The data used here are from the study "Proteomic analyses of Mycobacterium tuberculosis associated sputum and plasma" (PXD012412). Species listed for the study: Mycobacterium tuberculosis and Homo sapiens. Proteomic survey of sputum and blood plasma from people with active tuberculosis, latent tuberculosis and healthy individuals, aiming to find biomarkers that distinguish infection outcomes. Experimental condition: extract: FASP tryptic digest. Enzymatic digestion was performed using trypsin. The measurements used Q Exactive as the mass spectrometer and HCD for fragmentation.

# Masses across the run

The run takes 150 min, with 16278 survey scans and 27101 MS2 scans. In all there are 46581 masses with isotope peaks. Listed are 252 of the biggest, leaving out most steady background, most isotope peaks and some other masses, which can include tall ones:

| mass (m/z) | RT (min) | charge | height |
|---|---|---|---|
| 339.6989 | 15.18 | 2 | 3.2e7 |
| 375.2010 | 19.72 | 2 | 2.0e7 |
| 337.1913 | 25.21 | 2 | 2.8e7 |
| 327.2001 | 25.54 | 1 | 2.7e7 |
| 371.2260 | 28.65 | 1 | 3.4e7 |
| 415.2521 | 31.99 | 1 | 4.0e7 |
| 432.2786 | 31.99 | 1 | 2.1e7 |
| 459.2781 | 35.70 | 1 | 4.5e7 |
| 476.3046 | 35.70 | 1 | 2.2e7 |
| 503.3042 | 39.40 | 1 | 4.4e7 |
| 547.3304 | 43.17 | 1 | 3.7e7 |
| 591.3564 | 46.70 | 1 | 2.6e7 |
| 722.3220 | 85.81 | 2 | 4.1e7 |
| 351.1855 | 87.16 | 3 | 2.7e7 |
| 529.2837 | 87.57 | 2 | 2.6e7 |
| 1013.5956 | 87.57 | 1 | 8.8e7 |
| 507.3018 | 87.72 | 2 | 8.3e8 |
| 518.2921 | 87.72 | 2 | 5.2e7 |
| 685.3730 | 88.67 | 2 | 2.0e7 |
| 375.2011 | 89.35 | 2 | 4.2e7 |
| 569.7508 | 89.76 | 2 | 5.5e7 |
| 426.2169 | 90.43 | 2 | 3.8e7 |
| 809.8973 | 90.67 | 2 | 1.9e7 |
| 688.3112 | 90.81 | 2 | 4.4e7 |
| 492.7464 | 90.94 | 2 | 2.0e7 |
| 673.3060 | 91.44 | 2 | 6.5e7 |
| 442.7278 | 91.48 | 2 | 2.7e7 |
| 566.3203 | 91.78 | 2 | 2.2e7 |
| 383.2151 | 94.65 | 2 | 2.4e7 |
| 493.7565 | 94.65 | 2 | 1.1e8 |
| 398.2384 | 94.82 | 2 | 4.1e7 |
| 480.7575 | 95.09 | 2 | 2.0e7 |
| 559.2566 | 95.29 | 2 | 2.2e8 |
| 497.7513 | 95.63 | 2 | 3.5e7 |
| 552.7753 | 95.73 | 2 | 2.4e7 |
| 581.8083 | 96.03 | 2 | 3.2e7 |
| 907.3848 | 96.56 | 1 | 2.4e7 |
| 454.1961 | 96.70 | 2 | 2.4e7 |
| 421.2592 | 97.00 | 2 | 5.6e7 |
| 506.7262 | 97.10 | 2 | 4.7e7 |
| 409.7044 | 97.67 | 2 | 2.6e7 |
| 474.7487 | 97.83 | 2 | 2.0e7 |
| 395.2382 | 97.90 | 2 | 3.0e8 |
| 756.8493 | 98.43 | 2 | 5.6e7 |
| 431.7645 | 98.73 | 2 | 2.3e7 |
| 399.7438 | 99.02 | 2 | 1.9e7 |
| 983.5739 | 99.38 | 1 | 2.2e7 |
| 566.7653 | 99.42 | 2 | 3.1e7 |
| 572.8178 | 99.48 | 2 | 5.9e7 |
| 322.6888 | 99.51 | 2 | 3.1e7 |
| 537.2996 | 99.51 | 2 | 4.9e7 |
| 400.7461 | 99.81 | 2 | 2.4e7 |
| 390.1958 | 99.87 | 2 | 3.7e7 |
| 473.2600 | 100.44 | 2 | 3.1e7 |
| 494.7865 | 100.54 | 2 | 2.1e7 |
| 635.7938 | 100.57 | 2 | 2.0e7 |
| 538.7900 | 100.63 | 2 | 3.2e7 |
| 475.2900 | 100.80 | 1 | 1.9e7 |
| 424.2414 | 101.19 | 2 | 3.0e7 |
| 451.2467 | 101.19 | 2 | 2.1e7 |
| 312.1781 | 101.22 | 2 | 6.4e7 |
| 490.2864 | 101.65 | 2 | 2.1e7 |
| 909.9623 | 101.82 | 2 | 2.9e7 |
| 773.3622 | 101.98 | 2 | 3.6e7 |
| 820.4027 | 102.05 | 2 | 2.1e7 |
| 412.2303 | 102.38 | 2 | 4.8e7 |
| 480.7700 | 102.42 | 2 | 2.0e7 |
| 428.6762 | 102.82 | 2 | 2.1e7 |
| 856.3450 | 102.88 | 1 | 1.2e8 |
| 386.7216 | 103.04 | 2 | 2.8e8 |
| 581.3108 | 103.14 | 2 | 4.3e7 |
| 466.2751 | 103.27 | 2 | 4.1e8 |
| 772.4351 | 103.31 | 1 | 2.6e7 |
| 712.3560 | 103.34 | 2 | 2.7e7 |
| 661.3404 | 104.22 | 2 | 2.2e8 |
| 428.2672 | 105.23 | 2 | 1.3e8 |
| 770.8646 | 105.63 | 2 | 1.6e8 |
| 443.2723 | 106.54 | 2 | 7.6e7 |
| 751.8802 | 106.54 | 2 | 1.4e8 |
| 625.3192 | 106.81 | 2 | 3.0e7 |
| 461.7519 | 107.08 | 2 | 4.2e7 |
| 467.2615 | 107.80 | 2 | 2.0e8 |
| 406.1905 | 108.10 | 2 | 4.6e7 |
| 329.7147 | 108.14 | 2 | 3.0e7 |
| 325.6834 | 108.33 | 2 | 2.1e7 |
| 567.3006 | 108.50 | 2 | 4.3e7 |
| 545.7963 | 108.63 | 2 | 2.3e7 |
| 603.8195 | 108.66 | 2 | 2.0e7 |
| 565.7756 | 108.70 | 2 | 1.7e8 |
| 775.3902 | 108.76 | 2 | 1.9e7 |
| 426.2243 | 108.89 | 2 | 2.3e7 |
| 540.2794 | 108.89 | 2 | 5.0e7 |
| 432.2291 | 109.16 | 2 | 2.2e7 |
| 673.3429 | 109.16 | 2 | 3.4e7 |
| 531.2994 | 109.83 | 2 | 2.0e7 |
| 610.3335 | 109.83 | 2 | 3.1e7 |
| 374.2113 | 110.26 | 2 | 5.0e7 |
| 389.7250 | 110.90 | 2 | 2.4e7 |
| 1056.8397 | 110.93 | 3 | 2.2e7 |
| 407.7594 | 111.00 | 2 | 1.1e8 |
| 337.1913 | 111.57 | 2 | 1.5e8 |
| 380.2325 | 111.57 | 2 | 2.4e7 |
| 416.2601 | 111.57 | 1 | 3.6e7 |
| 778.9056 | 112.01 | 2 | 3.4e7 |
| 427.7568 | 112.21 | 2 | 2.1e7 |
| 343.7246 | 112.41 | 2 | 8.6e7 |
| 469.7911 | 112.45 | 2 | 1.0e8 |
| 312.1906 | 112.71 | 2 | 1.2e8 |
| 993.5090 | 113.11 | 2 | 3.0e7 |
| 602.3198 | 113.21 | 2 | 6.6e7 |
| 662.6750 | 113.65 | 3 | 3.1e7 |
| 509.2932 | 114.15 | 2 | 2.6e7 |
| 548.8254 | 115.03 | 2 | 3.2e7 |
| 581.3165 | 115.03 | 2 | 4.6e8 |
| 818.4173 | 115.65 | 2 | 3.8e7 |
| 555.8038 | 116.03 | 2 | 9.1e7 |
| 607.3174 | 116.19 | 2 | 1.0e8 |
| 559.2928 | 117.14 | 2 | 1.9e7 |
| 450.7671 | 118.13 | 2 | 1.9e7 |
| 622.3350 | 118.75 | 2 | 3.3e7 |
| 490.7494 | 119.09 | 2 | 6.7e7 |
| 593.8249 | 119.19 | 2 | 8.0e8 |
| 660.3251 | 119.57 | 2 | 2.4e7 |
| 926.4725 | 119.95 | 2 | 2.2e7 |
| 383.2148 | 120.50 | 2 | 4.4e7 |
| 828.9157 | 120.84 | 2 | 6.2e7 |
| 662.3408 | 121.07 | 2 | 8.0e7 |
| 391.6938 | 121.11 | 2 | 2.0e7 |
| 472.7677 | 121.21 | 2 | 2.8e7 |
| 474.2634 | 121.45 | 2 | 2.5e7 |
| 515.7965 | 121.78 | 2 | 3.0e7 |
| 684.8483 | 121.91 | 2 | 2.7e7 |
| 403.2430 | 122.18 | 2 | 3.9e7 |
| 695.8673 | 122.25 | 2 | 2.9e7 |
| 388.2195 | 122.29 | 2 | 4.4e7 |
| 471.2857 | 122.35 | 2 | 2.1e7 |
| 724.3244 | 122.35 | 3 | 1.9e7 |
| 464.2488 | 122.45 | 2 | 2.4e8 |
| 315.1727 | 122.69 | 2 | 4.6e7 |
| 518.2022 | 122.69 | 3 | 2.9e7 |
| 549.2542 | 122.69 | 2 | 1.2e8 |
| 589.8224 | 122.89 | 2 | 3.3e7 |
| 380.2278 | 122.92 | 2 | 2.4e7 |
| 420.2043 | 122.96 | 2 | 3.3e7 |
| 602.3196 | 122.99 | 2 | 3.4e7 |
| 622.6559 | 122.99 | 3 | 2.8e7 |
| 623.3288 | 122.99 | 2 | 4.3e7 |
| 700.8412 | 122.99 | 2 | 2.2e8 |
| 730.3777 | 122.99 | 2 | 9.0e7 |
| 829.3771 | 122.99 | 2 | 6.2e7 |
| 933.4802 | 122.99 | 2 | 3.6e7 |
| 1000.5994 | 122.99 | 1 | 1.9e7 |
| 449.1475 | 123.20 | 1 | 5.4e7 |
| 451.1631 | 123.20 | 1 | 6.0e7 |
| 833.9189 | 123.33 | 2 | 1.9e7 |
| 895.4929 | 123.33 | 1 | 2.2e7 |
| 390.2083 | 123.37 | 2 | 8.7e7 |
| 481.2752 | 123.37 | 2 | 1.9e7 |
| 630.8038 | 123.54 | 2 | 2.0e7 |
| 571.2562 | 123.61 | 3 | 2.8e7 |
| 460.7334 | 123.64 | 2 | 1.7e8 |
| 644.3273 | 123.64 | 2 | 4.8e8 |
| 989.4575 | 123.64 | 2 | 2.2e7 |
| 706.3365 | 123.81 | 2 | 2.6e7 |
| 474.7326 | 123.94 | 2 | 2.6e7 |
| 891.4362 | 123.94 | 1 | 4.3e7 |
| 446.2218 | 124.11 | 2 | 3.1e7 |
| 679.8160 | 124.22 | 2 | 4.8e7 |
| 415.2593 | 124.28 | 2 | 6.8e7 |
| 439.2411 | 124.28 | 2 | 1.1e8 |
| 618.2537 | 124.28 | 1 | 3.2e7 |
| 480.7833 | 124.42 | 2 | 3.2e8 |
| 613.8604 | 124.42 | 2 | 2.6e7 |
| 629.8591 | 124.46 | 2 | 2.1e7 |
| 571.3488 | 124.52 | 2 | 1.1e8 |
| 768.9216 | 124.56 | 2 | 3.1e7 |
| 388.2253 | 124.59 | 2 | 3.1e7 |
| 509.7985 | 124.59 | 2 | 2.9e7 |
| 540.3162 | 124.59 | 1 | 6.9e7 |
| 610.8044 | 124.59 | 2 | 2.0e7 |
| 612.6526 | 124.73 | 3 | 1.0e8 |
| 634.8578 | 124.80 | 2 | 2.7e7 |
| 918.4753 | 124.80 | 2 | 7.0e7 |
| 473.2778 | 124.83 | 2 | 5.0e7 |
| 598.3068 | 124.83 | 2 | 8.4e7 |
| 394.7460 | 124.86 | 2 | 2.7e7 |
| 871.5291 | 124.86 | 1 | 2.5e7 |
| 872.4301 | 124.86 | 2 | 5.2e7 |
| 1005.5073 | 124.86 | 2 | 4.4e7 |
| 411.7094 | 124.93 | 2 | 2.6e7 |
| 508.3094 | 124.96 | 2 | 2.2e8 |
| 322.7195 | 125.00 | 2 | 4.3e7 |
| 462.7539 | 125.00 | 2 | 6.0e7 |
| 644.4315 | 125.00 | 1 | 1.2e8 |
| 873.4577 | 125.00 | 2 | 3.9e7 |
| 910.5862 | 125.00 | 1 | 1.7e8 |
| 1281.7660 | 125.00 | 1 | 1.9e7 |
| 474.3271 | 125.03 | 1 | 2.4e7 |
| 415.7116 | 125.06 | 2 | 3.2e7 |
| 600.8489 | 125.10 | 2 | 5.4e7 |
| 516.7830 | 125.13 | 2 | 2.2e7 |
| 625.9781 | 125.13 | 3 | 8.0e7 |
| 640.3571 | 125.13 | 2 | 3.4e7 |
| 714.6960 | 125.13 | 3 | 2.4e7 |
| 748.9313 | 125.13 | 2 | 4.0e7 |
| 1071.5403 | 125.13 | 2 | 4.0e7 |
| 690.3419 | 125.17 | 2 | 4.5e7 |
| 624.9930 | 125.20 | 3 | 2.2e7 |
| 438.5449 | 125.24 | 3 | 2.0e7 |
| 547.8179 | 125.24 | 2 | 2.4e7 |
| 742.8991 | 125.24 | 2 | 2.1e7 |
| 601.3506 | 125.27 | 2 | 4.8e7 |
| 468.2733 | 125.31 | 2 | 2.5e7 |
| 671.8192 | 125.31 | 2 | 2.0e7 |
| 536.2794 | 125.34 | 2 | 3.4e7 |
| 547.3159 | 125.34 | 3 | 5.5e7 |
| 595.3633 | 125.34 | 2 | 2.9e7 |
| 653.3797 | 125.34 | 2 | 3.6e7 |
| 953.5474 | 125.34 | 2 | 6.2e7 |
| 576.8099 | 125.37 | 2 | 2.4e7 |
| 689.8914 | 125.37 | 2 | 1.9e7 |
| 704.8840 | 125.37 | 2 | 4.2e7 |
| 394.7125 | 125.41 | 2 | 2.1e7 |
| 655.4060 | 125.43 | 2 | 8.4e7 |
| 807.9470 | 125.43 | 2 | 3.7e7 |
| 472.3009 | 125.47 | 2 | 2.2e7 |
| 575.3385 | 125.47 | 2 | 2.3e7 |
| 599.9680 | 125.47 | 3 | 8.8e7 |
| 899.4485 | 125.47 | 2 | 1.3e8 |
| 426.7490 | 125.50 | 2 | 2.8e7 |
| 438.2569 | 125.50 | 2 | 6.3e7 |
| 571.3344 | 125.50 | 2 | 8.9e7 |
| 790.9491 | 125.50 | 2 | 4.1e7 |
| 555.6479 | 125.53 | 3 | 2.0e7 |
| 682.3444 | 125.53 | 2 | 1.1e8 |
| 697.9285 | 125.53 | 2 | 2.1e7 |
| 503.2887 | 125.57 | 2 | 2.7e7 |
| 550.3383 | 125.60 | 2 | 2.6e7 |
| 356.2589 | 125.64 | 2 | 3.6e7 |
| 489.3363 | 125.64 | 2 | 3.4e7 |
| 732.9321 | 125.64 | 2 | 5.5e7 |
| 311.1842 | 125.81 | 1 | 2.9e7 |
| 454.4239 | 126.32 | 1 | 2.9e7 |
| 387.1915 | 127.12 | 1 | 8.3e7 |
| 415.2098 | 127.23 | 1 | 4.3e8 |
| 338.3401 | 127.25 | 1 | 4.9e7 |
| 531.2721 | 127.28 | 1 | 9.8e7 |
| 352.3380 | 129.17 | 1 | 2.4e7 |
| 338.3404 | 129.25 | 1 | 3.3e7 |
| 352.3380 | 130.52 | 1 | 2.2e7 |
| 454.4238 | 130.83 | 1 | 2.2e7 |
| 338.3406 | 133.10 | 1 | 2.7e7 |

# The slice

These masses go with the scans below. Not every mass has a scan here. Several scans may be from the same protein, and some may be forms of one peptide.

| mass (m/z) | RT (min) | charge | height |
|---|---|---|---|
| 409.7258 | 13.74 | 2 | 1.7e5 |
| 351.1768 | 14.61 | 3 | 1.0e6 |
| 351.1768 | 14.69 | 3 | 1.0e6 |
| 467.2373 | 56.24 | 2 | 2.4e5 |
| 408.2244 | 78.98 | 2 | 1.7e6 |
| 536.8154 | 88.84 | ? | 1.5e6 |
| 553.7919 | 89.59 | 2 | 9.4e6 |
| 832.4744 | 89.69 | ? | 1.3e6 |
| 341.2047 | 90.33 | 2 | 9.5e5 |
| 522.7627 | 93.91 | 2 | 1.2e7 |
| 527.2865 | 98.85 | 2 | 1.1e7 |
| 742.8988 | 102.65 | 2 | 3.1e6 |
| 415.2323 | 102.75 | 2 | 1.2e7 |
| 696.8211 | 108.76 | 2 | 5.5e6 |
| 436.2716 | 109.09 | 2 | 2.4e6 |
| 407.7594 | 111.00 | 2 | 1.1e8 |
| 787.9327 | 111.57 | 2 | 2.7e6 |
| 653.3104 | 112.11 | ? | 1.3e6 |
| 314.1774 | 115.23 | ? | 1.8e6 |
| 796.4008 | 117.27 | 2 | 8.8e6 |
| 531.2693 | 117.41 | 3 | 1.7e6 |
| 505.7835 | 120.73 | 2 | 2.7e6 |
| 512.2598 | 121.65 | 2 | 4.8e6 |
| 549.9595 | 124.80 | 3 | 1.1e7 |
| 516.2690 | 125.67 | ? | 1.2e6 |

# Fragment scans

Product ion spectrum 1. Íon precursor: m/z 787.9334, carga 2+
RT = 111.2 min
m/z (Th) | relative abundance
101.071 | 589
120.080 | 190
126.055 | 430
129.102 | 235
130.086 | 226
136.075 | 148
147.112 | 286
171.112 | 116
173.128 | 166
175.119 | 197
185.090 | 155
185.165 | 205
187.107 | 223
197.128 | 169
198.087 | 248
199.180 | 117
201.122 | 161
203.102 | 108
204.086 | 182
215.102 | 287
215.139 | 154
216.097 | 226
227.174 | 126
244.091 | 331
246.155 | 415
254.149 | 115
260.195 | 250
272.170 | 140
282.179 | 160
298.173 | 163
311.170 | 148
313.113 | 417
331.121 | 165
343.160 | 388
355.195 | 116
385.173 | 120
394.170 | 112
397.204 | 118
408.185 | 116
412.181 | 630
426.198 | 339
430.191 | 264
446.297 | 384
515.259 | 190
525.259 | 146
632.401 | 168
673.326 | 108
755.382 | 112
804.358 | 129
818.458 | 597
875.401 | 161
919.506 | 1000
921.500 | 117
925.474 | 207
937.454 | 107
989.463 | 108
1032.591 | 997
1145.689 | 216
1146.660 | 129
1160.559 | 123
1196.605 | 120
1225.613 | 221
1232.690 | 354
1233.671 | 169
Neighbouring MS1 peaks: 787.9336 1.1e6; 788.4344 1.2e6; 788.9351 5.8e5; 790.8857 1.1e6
Sequence: VDQSILTGESVSVIK (99%)
From: Sarcoplasmic/endoplasmic reticulum calcium ATPase 1 (ATP2A1, O14983) (or a close relative)
Assignments:
101.07 → Q immonium
129.10 → y1-H2O+
130.09 → y1-NH3+
147.11 → y1+
173.13 → internal SI-CO
187.11 → a2+
197.13 → internal LT-H2O
198.09 → internal QS-H2O
199.18 → internal IL-CO
201.12 → internal SI
215.10 → b2+
215.14 → internal LT
216.10 → internal QS
227.17 → internal IL
244.09 → internal DQ
260.20 → y2+
313.11 → internal DQS-H2O
331.12 → internal DQS
343.16 → b3+
412.18 → b4-H2O+
430.19 → b4+
446.30 → y4+
525.26 → b5-H2O+
632.40 → y6+
818.46 → y8+
919.51 → y9+
1032.59 → y10+

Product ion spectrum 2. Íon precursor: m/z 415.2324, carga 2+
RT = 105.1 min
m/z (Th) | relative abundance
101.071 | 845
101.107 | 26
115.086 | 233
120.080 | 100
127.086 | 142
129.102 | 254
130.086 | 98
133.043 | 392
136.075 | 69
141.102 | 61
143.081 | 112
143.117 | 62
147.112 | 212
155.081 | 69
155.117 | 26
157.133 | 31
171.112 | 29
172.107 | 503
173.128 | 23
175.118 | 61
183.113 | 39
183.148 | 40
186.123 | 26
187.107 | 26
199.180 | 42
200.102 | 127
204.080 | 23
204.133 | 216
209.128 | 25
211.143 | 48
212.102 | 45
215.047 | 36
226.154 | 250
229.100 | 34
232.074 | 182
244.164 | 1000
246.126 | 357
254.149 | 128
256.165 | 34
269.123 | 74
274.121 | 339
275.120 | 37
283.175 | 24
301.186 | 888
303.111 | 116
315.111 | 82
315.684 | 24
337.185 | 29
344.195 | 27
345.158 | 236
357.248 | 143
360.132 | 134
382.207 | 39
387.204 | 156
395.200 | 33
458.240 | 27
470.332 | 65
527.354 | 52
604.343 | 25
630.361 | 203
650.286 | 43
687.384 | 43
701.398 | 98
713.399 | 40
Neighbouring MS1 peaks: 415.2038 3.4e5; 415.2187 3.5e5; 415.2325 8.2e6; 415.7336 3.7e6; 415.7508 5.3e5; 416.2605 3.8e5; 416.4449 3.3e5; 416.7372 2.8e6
Sequence: (cam)-AAC(cam)LLPK (90%)
From: Albumin (ALB, P02768)
Assignments:
101.07 → a1+
101.11 → K immonium
129.10 → y1-H2O+
130.09 → y1-NH3+
133.04 → C(cam) immonium
147.11 → y1+
172.11 → a2+
200.10 → b2+
226.15 → y2-H2O+
244.16 → y2+
315.68 → y5++
345.16 → internal AC(cam)L
357.25 → y3+
360.13 → b3+
387.20 → internal C(cam)LL
458.24 → internal AC(cam)LL
470.33 → y4+
630.36 → y5+
701.40 → y6+

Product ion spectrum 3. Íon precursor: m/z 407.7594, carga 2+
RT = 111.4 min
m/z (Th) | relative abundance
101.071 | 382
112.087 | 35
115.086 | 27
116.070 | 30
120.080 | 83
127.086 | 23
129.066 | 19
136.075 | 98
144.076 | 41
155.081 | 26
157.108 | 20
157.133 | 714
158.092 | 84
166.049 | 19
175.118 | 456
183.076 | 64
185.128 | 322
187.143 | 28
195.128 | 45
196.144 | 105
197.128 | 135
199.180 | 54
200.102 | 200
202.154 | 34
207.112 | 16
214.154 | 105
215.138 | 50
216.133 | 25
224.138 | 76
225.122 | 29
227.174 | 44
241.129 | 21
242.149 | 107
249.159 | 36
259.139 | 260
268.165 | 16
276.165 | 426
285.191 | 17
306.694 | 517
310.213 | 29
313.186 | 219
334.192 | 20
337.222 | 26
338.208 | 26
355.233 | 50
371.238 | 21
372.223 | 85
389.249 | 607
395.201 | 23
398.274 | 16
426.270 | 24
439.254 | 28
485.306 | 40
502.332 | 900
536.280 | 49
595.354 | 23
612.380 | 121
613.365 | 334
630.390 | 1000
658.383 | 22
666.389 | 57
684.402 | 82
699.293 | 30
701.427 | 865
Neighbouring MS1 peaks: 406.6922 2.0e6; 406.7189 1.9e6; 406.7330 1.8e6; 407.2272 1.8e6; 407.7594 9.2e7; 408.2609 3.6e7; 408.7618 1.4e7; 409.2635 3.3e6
Sequence: LAQLITR (50%) or LAQIITR (50%)
Mass alone cannot separate the I and L versions.
From: Myosin-1 (MYH1, P12882) (or a close relative)
Assignments (best match):
101.07 → Q immonium
112.09 → R-NH3 immonium
157.11 → y1-H2O+
157.13 → a2+
158.09 → y1-NH3+
175.12 → y1+
185.13 → b2+
187.14 → internal IT-CO
197.13 → internal IT-H2O
199.18 → internal LI-CO
200.10 → internal AQ
214.15 → internal QL-CO
215.14 → internal IT
227.17 → internal LI
242.15 → internal QL
259.14 → y2-NH3+
276.17 → y2+
285.19 → a3+
306.69 → y5-H2O++
313.19 → b3+
355.23 → internal QLI
371.24 → y3-H2O+
372.22 → y3-NH3+
389.25 → y3+
398.27 → a4+
426.27 → b4+
485.31 → y4-NH3+
502.33 → y4+
612.38 → y5-H2O+
613.37 → y5-NH3+
630.39 → y5+
684.40 → y6-NH3+
701.43 → y6+

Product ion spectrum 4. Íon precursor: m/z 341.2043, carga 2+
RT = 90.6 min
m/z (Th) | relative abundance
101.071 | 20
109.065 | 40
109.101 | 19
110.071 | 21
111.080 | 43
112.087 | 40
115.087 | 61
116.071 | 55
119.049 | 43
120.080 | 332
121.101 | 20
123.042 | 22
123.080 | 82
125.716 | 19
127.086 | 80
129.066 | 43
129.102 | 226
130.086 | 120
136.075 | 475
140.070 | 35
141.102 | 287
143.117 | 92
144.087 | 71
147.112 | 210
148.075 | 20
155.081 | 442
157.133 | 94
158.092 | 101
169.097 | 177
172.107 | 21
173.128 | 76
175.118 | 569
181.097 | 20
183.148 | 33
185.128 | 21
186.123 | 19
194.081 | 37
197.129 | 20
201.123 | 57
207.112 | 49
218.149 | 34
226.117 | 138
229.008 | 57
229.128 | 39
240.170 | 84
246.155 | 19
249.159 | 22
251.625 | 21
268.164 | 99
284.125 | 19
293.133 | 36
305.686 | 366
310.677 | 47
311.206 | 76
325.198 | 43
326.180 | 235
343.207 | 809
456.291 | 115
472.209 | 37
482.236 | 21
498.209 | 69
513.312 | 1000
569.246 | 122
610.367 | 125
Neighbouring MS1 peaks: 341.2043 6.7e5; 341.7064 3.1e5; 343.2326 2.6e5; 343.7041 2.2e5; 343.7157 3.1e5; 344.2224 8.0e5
Sequence: AGPLRAP (90%)
From: Cystatin-C (CST3, P01034)
Assignments:
101.07 → a2+
112.09 → R-NH3 immonium
116.07 → y1+
129.07 → b2+
169.10 → y2-H2O+
226.12 → b3+
268.16 → internal GPL
305.69 → y6++
325.20 → y3-H2O+
326.18 → y3-NH3+
343.21 → y3+
456.29 → y4+
610.37 → y6+

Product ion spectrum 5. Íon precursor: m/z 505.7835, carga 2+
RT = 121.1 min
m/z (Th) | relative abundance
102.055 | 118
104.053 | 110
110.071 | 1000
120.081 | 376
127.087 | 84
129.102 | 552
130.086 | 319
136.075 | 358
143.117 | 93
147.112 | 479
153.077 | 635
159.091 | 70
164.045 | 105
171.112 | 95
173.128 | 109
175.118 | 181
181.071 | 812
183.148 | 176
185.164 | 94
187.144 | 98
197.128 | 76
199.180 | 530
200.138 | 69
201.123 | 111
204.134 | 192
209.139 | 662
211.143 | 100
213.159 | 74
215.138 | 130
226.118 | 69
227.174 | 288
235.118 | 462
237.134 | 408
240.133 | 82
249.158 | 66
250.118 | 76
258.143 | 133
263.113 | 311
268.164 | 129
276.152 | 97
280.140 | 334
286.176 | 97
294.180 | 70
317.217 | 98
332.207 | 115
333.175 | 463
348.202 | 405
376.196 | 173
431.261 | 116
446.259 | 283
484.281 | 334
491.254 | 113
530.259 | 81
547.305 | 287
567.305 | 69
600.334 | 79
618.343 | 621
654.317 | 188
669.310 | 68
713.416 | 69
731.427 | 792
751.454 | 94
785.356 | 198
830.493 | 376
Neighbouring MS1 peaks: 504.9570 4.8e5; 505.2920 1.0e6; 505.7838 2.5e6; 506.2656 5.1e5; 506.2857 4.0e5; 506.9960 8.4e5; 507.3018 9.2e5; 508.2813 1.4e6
Sequence: (carb)-HVLATLGEK (90%)
From: Myosin light chain 4 (MYL4, P12829) (or a close relative)
Assignments:
102.06 → E immonium
110.07 → H immonium
129.10 → y1-H2O+
130.09 → y1-NH3+
143.12 → internal LG-CO
147.11 → y1+
153.08 → a1+
171.11 → internal LG
181.07 → b1+
185.16 → internal VL-CO
187.14 → internal TL-CO
197.13 → internal TL-H2O
213.16 → internal VL
215.14 → internal TL
258.14 → y2-H2O+
268.16 → internal LAT-H2O
276.15 → y2+
280.14 → b2+
286.18 → internal LAT
333.18 → y3+
446.26 → y4+
547.31 → y5+
600.33 → y6-H2O+
618.34 → y6+
713.42 → y7-H2O+
731.43 → y7+
830.49 → y8+

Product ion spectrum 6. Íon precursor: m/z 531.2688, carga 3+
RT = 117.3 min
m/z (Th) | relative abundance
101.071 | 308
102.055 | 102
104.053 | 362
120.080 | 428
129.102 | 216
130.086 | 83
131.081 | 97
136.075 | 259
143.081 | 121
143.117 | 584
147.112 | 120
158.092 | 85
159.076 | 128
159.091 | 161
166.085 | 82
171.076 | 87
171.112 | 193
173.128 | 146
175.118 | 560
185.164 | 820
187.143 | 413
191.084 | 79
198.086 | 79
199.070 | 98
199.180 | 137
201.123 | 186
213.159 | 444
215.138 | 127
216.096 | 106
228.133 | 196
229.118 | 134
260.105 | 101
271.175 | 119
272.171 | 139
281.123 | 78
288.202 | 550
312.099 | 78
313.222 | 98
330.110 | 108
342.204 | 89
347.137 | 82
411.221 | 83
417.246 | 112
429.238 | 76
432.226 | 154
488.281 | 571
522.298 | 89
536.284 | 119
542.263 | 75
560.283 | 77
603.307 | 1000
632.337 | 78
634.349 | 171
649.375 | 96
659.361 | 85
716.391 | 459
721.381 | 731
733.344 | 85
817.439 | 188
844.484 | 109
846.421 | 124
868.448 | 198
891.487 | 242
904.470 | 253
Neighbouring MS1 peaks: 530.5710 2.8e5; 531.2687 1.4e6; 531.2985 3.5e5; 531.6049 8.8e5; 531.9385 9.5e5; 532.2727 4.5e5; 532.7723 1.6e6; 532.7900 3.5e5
Sequence: IVESMQSTLDAEIR (99%)
From: Myosin-1 (MYH1, P12882) (or a close relative)
Assignments:
101.07 → Q immonium
102.06 → E immonium
104.05 → M immonium
158.09 → y1-NH3+
175.12 → y1+
185.16 → a2+
187.14 → internal TL-CO
198.09 → internal QS-H2O
201.12 → internal VE-CO
213.16 → b2+
215.14 → internal TL
216.10 → internal QS
229.12 → internal VE
260.11 → internal MQ
271.18 → y2-NH3+
288.20 → y2+
342.20 → b3+
347.14 → internal SMQ
411.22 → b4-H2O+
417.25 → y3+
488.28 → y4+
542.26 → b5-H2O+
603.31 → y5+
716.39 → y6+
817.44 → y7+
904.47 → y8+

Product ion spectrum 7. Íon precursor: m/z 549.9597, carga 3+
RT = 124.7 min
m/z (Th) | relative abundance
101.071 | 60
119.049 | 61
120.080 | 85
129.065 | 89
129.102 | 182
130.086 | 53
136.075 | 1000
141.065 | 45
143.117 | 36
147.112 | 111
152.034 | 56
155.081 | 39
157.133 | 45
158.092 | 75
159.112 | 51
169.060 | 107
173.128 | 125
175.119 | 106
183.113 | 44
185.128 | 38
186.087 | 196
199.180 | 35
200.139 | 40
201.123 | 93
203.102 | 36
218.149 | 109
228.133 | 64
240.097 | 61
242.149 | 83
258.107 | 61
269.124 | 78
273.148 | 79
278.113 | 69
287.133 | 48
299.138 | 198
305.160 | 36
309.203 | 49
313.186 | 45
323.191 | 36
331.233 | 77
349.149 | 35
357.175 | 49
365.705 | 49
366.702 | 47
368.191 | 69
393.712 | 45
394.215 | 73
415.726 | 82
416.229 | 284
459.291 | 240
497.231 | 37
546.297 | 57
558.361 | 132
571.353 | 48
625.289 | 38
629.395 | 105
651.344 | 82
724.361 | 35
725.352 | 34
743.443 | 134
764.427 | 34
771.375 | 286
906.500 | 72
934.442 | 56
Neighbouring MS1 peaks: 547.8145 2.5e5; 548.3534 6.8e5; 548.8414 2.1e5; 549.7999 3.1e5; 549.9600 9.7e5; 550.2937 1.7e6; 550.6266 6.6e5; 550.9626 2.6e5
Sequence: GQTVQ(deam)QVYNAVGALAK (60%) or GQTVQQ(deam)VYNAVGALAK (40%)
Same sequence; the site is what is uncertain.
From: Myosin-1 (MYH1, P12882) (or a close relative)
Assignments (best match):
101.07 → Q immonium
129.07 → internal GA
129.10 → y1-H2O+
130.09 → y1-NH3+
136.08 → Y immonium
147.11 → y1+
157.13 → internal AL-CO
158.09 → a2+
169.06 → b2-NH3+
185.13 → internal AL
186.09 → b2+
200.14 → y2-H2O+
201.12 → y2-NH3+
218.15 → y2+
228.13 → internal QV
242.15 → internal GAL
258.11 → internal Q(deam)Q
269.12 → b3-H2O+
278.11 → internal YN
287.13 → b3+
313.19 → internal GALA
331.23 → y3+
349.15 → internal YNA
357.18 → internal VQ(deam)Q
368.19 → b4-H2O+
459.29 → y5+
497.23 → b5-H2O+
558.36 → y6+
625.29 → b6-H2O+
629.40 → y7+
724.36 → b7-H2O+
743.44 → y8+
906.50 → y9+

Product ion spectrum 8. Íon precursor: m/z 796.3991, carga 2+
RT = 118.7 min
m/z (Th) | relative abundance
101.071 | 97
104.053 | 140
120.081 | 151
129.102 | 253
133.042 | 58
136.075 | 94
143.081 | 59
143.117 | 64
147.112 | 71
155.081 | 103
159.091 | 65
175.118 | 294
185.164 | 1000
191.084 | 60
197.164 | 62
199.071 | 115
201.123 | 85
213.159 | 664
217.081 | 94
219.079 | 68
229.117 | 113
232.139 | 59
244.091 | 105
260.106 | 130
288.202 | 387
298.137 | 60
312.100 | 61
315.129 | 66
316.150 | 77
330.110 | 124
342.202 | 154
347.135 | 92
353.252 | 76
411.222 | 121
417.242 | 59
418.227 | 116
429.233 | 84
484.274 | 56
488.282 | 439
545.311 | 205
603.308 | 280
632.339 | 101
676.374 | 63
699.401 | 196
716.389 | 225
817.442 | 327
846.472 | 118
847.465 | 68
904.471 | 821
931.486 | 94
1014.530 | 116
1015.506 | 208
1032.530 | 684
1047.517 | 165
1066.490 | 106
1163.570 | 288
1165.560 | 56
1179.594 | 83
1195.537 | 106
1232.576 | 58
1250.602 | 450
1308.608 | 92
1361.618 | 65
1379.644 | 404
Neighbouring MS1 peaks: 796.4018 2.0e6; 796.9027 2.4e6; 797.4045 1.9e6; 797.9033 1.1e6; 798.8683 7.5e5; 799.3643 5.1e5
Same neutral mass as scan 6, in a different charge state. Shared peaks include scan 6's y1+, y2+, y3+, y4+, y5+, y6+, y7+ and y8+.
Sequence: IVESMQSTLDAEIR (99%)
From: Myosin-1 (MYH1, P12882) (or a close relative)
Assignments:
101.07 → Q immonium
104.05 → M immonium
175.12 → y1+
185.16 → a2+
191.08 → internal SM-CO
199.07 → internal ES-H2O
201.12 → internal VE-CO
213.16 → b2+
217.08 → internal ES
219.08 → internal SM
229.12 → internal VE
260.11 → internal MQ
288.20 → y2+
298.14 → internal VES-H2O
316.15 → internal VES
342.20 → b3+
347.14 → internal SMQ
411.22 → b4-H2O+
417.24 → y3+
429.23 → b4+
488.28 → y4+
603.31 → y5+
716.39 → y6+
817.44 → y7+
904.47 → y8+
1015.51 → y9-NH3+
1032.53 → y9+
1163.57 → y10+
1250.60 → y11+
1379.64 → y12+

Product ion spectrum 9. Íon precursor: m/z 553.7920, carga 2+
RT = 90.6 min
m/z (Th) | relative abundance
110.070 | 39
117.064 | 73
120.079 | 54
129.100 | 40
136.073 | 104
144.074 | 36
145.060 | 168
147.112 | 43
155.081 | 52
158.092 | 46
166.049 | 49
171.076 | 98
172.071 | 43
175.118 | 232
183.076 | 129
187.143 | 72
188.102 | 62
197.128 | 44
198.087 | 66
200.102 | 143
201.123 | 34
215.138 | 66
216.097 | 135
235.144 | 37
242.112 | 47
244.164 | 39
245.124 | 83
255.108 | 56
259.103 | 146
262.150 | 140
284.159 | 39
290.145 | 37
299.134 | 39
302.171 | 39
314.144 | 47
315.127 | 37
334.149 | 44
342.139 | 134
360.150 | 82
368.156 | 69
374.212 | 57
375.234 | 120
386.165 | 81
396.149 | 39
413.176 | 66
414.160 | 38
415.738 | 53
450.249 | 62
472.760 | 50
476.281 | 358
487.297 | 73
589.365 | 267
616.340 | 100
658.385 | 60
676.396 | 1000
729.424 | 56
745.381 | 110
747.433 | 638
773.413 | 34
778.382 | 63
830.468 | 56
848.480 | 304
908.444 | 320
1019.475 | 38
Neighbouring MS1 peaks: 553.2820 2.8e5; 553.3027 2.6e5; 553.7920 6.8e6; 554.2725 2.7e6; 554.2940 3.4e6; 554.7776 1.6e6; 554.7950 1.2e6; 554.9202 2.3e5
Sequence: none found

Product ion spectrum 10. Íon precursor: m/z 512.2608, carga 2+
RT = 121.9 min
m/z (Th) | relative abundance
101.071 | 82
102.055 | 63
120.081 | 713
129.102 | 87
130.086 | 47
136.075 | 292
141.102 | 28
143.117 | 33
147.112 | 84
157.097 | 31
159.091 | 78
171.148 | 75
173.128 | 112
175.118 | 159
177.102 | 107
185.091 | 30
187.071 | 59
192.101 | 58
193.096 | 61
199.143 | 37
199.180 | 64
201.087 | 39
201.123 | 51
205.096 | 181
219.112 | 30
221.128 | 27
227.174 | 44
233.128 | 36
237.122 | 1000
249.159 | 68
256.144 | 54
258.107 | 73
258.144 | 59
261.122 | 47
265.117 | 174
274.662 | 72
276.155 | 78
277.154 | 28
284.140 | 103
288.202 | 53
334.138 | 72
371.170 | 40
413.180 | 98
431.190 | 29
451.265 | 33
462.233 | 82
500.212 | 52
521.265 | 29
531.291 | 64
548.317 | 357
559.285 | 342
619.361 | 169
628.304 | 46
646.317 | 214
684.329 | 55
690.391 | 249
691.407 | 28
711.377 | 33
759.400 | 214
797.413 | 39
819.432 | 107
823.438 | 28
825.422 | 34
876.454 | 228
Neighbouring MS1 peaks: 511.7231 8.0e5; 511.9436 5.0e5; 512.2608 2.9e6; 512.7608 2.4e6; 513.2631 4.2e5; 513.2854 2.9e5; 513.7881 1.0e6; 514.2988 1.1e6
Sequence: FGEAAPYLR (90%)
From: Myosin-8 (MYH8, P13535) (or a close relative)
Assignments:
102.06 → E immonium
120.08 → F immonium
136.08 → Y immonium
175.12 → y1+
177.10 → a2+
205.10 → b2+
258.11 → internal GEA
274.66 → y4++
288.20 → y2+
334.14 → b3+
451.27 → y3+
531.29 → y4-NH3+
548.32 → y4+
690.39 → y6+
819.43 → y7+
876.45 → y8+

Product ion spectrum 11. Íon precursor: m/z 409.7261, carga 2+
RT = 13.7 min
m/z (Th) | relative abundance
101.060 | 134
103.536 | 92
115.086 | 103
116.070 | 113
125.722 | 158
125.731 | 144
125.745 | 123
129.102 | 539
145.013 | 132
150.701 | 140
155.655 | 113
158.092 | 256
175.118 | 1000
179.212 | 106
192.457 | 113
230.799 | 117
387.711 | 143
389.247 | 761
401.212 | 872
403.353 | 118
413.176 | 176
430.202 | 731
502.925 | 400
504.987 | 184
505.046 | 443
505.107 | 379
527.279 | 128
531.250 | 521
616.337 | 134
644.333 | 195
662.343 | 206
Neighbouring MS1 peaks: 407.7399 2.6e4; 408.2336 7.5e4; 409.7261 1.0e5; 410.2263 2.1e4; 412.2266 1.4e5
Sequence: RGTDTLR (60%)
From: Cathepsin G (CTSG, P08311), if the peptide is right
Assignments:
158.09 → y1-NH3+
175.12 → y1+
389.25 → y3+
401.21 → parent-NH3++
413.18 → b4-NH3+
430.20 → b4+
531.25 → b5+
616.34 → a6+
644.33 → b6+
662.34 → y6+

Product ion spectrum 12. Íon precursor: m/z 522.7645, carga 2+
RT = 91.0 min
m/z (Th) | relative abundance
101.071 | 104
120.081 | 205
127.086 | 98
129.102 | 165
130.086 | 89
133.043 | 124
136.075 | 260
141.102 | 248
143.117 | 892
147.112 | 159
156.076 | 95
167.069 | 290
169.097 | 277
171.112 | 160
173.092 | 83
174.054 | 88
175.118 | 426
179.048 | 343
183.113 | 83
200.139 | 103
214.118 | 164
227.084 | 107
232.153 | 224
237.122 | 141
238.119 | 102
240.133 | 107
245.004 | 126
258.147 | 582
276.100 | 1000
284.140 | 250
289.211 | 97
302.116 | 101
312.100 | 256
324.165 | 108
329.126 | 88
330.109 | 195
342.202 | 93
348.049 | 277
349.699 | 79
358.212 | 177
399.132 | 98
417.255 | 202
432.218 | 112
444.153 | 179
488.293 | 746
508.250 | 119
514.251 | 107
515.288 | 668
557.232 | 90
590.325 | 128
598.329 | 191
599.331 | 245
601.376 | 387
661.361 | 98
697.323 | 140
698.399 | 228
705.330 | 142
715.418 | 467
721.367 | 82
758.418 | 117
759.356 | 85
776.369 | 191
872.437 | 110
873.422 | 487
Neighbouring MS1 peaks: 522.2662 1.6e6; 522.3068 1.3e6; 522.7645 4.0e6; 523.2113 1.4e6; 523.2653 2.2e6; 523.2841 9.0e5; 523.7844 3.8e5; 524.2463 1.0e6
Sequence: C(pyrocam)SVNLANKR (70%)
From: Isoform 5 of Four and a half LIM domains protein 1 (FHL1, Q13642-5) (or a close relative), if the peptide is right
Assignments:
175.12 → y1+
302.12 → a3+
312.10 → b3-H2O+
330.11 → b3+
349.70 → y6-NH3++
358.21 → y6++
417.26 → y3+
444.15 → b4+
488.29 → y4+
514.25 → parent-NH3++
557.23 → b5+
601.38 → y5+
698.40 → y6-NH3+
715.42 → y6+

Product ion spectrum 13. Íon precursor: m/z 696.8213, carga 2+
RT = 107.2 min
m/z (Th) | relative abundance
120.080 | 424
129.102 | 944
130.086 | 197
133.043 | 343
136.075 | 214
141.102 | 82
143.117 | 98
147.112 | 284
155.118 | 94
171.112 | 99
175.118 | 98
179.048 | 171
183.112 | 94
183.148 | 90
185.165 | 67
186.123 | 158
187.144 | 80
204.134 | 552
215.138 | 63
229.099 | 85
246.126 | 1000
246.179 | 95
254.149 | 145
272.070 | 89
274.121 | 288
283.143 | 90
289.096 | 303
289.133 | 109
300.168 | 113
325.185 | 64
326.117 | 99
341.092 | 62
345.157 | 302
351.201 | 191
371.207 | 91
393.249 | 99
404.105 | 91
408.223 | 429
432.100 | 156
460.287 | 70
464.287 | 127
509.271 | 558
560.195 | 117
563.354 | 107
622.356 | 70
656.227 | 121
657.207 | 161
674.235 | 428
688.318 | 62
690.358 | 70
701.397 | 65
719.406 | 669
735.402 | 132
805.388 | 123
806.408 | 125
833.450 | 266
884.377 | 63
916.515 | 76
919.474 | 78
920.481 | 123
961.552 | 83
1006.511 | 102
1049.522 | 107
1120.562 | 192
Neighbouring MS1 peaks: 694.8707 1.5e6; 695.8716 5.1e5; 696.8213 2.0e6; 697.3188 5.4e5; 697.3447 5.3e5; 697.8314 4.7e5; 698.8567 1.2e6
Sequence: C(pyrocam)AGC(cam)KNPITGFGK (70%)
From: Isoform 5 of Four and a half LIM domains protein 1 (FHL1, Q13642-5) (or a close relative), if the peptide is right
Assignments:
120.08 → F immonium
129.10 → y1-H2O+
130.09 → y1-NH3+
133.04 → C(cam) immonium
147.11 → y1+
186.12 → y2-H2O+
187.14 → internal IT-CO
204.13 → y2+
215.14 → internal IT
272.07 → b3+
289.10 → internal AGC(cam)
289.13 → internal C(cam)K
325.19 → internal NPI
351.20 → y3+
404.11 → a4+
408.22 → y4+
432.10 → b4+
509.27 → y5+
560.20 → b5+
622.36 → y6+
656.23 → b6-H2O+
657.21 → b6-NH3+
674.24 → b6+
701.40 → y7-H2O+
719.41 → y7+
833.45 → y8+
884.38 → b8+
961.55 → y9+

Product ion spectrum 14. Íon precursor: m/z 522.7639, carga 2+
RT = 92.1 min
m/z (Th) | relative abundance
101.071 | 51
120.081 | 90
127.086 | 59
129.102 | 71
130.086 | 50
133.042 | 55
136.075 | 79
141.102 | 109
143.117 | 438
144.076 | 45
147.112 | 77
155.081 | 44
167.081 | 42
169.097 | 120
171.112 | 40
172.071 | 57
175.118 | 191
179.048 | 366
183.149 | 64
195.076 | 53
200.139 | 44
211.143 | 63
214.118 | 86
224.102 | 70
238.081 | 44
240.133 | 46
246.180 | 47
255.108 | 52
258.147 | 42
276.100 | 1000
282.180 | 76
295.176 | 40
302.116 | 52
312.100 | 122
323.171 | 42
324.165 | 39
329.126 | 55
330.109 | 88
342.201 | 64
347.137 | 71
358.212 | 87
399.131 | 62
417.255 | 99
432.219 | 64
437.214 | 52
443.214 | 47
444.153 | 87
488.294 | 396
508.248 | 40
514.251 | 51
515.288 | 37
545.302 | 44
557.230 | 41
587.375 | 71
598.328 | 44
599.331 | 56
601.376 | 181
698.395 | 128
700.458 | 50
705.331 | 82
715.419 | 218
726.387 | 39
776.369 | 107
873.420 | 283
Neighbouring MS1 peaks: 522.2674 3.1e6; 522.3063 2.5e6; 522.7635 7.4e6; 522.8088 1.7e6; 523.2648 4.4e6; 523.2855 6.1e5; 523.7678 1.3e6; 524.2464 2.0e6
Sequence: not identified

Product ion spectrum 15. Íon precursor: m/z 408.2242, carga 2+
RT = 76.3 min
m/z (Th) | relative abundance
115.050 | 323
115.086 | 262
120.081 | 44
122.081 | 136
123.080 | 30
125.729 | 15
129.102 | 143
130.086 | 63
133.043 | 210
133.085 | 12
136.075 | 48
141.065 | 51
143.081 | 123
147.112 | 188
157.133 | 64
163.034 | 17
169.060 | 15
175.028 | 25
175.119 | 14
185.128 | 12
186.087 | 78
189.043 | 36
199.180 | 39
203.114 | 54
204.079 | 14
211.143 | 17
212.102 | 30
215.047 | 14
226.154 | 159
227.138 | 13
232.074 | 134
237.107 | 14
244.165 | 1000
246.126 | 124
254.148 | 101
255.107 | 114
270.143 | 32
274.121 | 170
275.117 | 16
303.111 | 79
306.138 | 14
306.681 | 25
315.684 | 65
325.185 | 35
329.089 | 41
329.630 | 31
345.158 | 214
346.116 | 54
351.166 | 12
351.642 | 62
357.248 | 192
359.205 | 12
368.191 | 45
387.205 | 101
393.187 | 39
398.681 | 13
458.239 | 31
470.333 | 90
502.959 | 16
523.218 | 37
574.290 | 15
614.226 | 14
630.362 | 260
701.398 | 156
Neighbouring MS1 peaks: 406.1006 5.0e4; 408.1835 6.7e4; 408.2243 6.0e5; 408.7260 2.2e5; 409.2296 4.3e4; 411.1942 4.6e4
Compared with scan 2, the neutral mass is about 14.02 Da lighter. Recurring here: scan 2's y1+, y2+, y3+, y4+, y5+, y5++ and y6+. Shifted by that mass: that scan's b2+ to 186.09, b3+ to 346.12.
Sequence: (carb)-AAC(cam)LLPK (85%)
From: Albumin (ALB, P02768)
Assignments:
115.05 → b1+
129.10 → y1-H2O+
130.09 → y1-NH3+
133.04 → C(cam) immonium
147.11 → y1+
186.09 → b2+
204.08 → internal AC(cam)-CO
211.14 → internal LP
226.15 → y2-H2O+
227.14 → y2-NH3+
232.07 → internal AC(cam)
244.17 → y2+
246.13 → internal C(cam)L-CO
274.12 → internal C(cam)L
315.68 → y5++
345.16 → internal AC(cam)L
346.12 → b3+
357.25 → y3+
387.21 → internal C(cam)LL
458.24 → internal AC(cam)LL
470.33 → y4+
630.36 → y5+
701.40 → y6+

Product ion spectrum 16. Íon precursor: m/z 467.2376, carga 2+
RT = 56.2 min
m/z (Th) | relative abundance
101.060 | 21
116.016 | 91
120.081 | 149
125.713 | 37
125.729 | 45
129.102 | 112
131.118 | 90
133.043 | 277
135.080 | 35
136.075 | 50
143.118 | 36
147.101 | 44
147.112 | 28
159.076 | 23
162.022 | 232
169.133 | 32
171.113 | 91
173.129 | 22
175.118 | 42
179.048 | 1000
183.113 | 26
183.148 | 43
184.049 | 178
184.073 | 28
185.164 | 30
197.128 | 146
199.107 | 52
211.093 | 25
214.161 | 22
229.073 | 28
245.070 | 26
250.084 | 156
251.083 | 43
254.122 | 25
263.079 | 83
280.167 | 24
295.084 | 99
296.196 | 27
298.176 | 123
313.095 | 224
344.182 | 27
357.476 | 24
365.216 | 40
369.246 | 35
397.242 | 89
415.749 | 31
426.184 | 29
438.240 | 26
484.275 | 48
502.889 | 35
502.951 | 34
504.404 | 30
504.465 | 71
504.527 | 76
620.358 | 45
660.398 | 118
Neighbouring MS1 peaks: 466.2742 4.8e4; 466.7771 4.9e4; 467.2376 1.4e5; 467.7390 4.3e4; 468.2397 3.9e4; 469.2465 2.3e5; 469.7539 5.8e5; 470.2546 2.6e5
Sequence: TPVVSISAC(cam) (99%)
From: BPI fold-containing family B member 2 (BPIFB2, Q8N4F0)
Assignments:
133.04 → C(cam) immonium
171.11 → a2+
179.05 → y1+
199.11 → b2+
250.08 → y2+
280.17 → b3-H2O+
296.20 → internal PVV
298.18 → b3+
369.25 → a4+
397.24 → b4+
484.28 → b5+

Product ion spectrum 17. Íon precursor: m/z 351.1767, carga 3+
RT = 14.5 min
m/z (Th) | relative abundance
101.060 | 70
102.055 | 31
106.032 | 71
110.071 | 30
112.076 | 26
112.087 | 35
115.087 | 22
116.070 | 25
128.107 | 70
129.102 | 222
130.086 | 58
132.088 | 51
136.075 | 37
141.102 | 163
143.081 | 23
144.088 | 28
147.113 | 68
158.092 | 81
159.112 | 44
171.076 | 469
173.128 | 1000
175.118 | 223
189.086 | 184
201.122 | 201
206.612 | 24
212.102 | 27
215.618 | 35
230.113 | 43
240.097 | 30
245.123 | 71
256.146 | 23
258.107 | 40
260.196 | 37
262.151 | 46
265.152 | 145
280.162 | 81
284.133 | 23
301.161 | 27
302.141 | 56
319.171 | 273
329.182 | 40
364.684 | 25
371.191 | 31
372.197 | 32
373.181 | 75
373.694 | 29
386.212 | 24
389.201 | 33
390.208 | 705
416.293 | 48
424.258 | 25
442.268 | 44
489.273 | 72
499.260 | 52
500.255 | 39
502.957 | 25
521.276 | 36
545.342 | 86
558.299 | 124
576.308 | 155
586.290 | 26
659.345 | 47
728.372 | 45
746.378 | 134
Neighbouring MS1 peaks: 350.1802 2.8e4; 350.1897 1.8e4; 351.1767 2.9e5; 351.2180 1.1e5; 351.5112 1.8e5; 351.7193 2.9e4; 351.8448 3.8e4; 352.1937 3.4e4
Sequence: GASLLSNM(ox)SR (45%)
From: Plakophilin-1 (PKP1, Q13835), if the peptide is right
Assignments:
112.09 → R-NH3 immonium
158.09 → y1-NH3+
175.12 → y1+
245.12 → y2-NH3+
262.15 → y2+
329.18 → b4+
424.26 → b5-H2O+
442.27 → b5+
659.35 → y6-CH4SO+

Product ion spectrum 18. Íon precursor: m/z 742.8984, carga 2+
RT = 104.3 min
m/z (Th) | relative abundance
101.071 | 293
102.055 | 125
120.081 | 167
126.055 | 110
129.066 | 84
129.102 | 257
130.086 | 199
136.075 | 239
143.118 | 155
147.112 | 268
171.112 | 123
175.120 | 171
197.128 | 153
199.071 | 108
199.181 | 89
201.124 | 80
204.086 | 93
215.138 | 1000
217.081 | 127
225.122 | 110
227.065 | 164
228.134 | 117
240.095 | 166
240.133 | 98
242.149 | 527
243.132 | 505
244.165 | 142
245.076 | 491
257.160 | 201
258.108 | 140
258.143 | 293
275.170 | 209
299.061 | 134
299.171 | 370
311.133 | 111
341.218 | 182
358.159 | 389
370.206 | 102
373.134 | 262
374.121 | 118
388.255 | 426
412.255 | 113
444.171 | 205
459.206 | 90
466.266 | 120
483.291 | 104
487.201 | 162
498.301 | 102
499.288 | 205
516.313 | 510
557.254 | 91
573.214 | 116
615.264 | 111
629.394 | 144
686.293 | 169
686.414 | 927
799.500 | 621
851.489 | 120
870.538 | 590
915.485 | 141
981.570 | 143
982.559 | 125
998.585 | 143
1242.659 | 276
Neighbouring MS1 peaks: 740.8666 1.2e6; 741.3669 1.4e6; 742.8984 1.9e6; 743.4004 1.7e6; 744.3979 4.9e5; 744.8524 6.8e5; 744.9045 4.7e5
Sequence: IEDEQALGIQLQK (99%)
From: Myosin-2 (MYH2, Q9UKX2)
Assignments:
101.07 → Q immonium
102.06 → E immonium
129.10 → y1-H2O+
130.09 → y1-NH3+
143.12 → internal LG-CO
147.11 → y1+
171.11 → internal LG
215.14 → a2+
217.08 → internal ED-CO
225.12 → b2-H2O+
227.07 → internal ED-H2O
240.10 → internal EQ-H2O
242.15 → internal IQ
243.13 → b2+
245.08 → internal ED
257.16 → y2-H2O+
258.11 → internal EQ
258.14 → y2-NH3+
275.17 → y2+
299.17 → internal GIQ
358.16 → b3+
370.21 → internal QLQ
373.13 → internal DEQ
388.26 → y3+
412.26 → internal LGIQ
444.17 → internal DEQA
459.21 → a4+
483.29 → internal IQLQ
487.20 → b4+
498.30 → y4-H2O+
499.29 → y4-NH3+
516.31 → y4+
615.26 → b5+
629.39 → y5+
686.29 → b6+
686.41 → y6+
799.50 → y7+
870.54 → y8+
981.57 → y9-NH3+
998.59 → y9+
1242.66 → y11+

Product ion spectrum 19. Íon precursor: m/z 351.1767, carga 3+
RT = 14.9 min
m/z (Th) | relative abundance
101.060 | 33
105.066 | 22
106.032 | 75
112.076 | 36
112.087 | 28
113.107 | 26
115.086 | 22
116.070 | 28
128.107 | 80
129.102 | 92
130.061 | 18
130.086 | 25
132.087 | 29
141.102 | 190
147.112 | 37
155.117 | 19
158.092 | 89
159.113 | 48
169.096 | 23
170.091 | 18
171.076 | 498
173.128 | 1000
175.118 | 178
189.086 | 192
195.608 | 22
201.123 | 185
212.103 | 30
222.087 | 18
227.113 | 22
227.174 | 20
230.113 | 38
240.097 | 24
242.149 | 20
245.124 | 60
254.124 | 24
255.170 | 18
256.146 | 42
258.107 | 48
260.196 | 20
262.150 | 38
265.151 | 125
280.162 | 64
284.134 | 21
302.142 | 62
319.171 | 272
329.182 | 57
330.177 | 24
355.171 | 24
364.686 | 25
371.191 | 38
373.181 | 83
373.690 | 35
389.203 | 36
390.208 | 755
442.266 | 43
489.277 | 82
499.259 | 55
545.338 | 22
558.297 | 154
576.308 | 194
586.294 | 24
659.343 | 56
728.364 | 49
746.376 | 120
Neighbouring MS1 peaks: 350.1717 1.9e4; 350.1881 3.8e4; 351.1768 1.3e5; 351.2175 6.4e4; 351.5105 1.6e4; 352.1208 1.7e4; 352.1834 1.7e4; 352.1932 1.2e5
Sequence: GASLLSNM(ox)SR (35%)
From: Plakophilin-1 (PKP1, Q13835), if the peptide is right
Assignments:
112.09 → R-NH3 immonium
158.09 → y1-NH3+
175.12 → y1+
245.12 → y2-NH3+
262.15 → y2+
329.18 → b4+
442.27 → b5+
659.34 → y6-CH4SO+

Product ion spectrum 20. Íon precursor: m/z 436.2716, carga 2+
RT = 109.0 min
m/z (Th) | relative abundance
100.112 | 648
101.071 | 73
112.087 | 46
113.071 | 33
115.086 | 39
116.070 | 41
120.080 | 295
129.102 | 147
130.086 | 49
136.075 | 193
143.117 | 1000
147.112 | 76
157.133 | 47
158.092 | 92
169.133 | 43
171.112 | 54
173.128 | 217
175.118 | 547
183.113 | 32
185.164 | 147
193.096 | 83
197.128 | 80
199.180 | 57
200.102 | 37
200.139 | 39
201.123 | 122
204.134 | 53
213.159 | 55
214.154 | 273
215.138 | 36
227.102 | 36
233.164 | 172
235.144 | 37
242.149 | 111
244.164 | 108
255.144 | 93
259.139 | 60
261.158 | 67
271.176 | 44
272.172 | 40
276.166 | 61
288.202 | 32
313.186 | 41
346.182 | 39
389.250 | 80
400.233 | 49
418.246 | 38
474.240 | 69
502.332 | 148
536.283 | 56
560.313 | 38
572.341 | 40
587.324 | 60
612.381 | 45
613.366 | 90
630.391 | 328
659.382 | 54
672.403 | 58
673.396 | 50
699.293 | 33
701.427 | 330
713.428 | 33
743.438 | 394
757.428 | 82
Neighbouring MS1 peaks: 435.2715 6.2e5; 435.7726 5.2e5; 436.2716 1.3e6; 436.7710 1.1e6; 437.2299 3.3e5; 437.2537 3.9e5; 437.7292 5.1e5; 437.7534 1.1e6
Sequence: (cam)-LAQLITR (45%) or (cam)-LAQIITR (45%)
Mass alone cannot separate the I and L versions.
From: Myosin-1 (MYH1, P12882) (or a close relative)
Assignments (best match):
101.07 → Q immonium
112.09 → R-NH3 immonium
143.12 → a1+
158.09 → y1-NH3+
171.11 → b1+
175.12 → y1+
197.13 → internal IT-H2O
200.10 → internal AQ
214.15 → a2+
215.14 → internal IT
242.15 → b2+
259.14 → y2-NH3+
276.17 → y2+
313.19 → internal AQL
389.25 → y3+
502.33 → y4+
612.38 → y5-H2O+
613.37 → y5-NH3+
630.39 → y5+
701.43 → y6+

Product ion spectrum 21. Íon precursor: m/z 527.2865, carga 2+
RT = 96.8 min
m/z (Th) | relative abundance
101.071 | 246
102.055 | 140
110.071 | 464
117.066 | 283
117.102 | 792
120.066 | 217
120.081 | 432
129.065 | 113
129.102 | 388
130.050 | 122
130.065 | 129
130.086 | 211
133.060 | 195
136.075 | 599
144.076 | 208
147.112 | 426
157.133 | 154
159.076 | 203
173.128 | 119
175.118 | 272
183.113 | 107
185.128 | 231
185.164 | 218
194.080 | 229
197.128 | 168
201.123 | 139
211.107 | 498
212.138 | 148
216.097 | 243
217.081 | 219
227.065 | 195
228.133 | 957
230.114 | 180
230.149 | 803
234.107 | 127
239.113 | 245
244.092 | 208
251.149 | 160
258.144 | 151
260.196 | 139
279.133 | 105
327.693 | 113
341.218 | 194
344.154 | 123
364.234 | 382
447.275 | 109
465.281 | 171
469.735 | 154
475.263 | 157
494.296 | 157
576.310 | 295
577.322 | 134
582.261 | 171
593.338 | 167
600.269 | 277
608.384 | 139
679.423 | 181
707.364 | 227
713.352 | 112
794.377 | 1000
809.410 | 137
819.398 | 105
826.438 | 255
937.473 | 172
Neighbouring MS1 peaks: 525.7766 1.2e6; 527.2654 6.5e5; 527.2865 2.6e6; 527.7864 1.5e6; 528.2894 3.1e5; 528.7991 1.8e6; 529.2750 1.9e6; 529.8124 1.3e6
Sequence: VQLLHTQNT (99%)
From: Myosin-1 (MYH1, P12882) (or a close relative)
Assignments:
101.07 → Q immonium
102.06 → y1-H2O+
110.07 → H immonium
120.07 → y1+
211.11 → b2-NH3+
216.10 → y2-H2O+
217.08 → y2-NH3+
228.13 → b2+
234.11 → y2+
341.22 → b3+
344.15 → y3-H2O+
364.23 → internal LLH
465.28 → internal LLHT
582.26 → y5-H2O+
600.27 → y5+
713.35 → y6+
809.41 → y7-NH3+
826.44 → y7+
937.47 → y8-NH3+

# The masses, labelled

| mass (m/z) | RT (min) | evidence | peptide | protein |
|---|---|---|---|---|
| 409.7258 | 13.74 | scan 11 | RGTDTLR (uncertain) | CTSG, if the peptide is right |
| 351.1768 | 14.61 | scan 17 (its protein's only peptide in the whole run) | GASLLSNM(ox)SR (only a guess) | PKP1, if the peptide is right (rests on one peptide) |
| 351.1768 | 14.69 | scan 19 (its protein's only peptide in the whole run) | GASLLSNM(ox)SR (only a guess) | PKP1, if the peptide is right (rests on one peptide) |
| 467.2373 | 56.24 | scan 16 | TPVVSISAC(cam) | BPIFB2 |
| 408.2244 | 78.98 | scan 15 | (carb)-AAC(cam)LLPK | ALB |
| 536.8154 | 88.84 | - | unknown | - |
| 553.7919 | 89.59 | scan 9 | unknown | - |
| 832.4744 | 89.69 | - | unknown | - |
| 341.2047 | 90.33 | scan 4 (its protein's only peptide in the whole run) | AGPLRAP | CST3 (rests on one peptide) |
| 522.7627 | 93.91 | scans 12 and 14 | C(pyrocam)SVNLANKR (uncertain) | FHL1 (or a close relative), if the peptide is right |
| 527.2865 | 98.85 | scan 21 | VQLLHTQNT | MYH1 (or a close relative) |
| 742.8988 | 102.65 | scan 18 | IEDEQALGIQLQK | MYH2 |
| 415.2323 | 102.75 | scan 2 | (cam)-AAC(cam)LLPK | ALB |
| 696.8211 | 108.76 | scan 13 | C(pyrocam)AGC(cam)KNPITGFGK (uncertain) | FHL1 (or a close relative), if the peptide is right |
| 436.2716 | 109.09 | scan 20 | (cam)-LAQLITR (I or L uncertain) | MYH1 (or a close relative) |
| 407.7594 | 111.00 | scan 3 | LAQLITR (I or L uncertain) | MYH1 (or a close relative) |
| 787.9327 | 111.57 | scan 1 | VDQSILTGESVSVIK | ATP2A1 (or a close relative) |
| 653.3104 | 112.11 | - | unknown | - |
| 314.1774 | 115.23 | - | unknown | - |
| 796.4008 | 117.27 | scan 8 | IVESMQSTLDAEIR | MYH1 (or a close relative) |
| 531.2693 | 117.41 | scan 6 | IVESMQSTLDAEIR | MYH1 (or a close relative) |
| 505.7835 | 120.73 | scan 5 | (carb)-HVLATLGEK | MYL4 (or a close relative) |
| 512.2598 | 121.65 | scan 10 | FGEAAPYLR | MYH8 (or a close relative) |
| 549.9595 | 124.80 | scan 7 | GQTVQ(deam)QVYNAVGALAK (site uncertain) | MYH1 (or a close relative) |
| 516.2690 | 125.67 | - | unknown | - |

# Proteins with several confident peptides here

- Scans 3, 6, 7, 8, 20 and 21: 4 peptides of Myosin-1 (MYH1, P12882). These scans cover residues 417-432, 785-791, 1597-1610 and 1717-1725 of its 1939 residues. Each could also come from a close relative.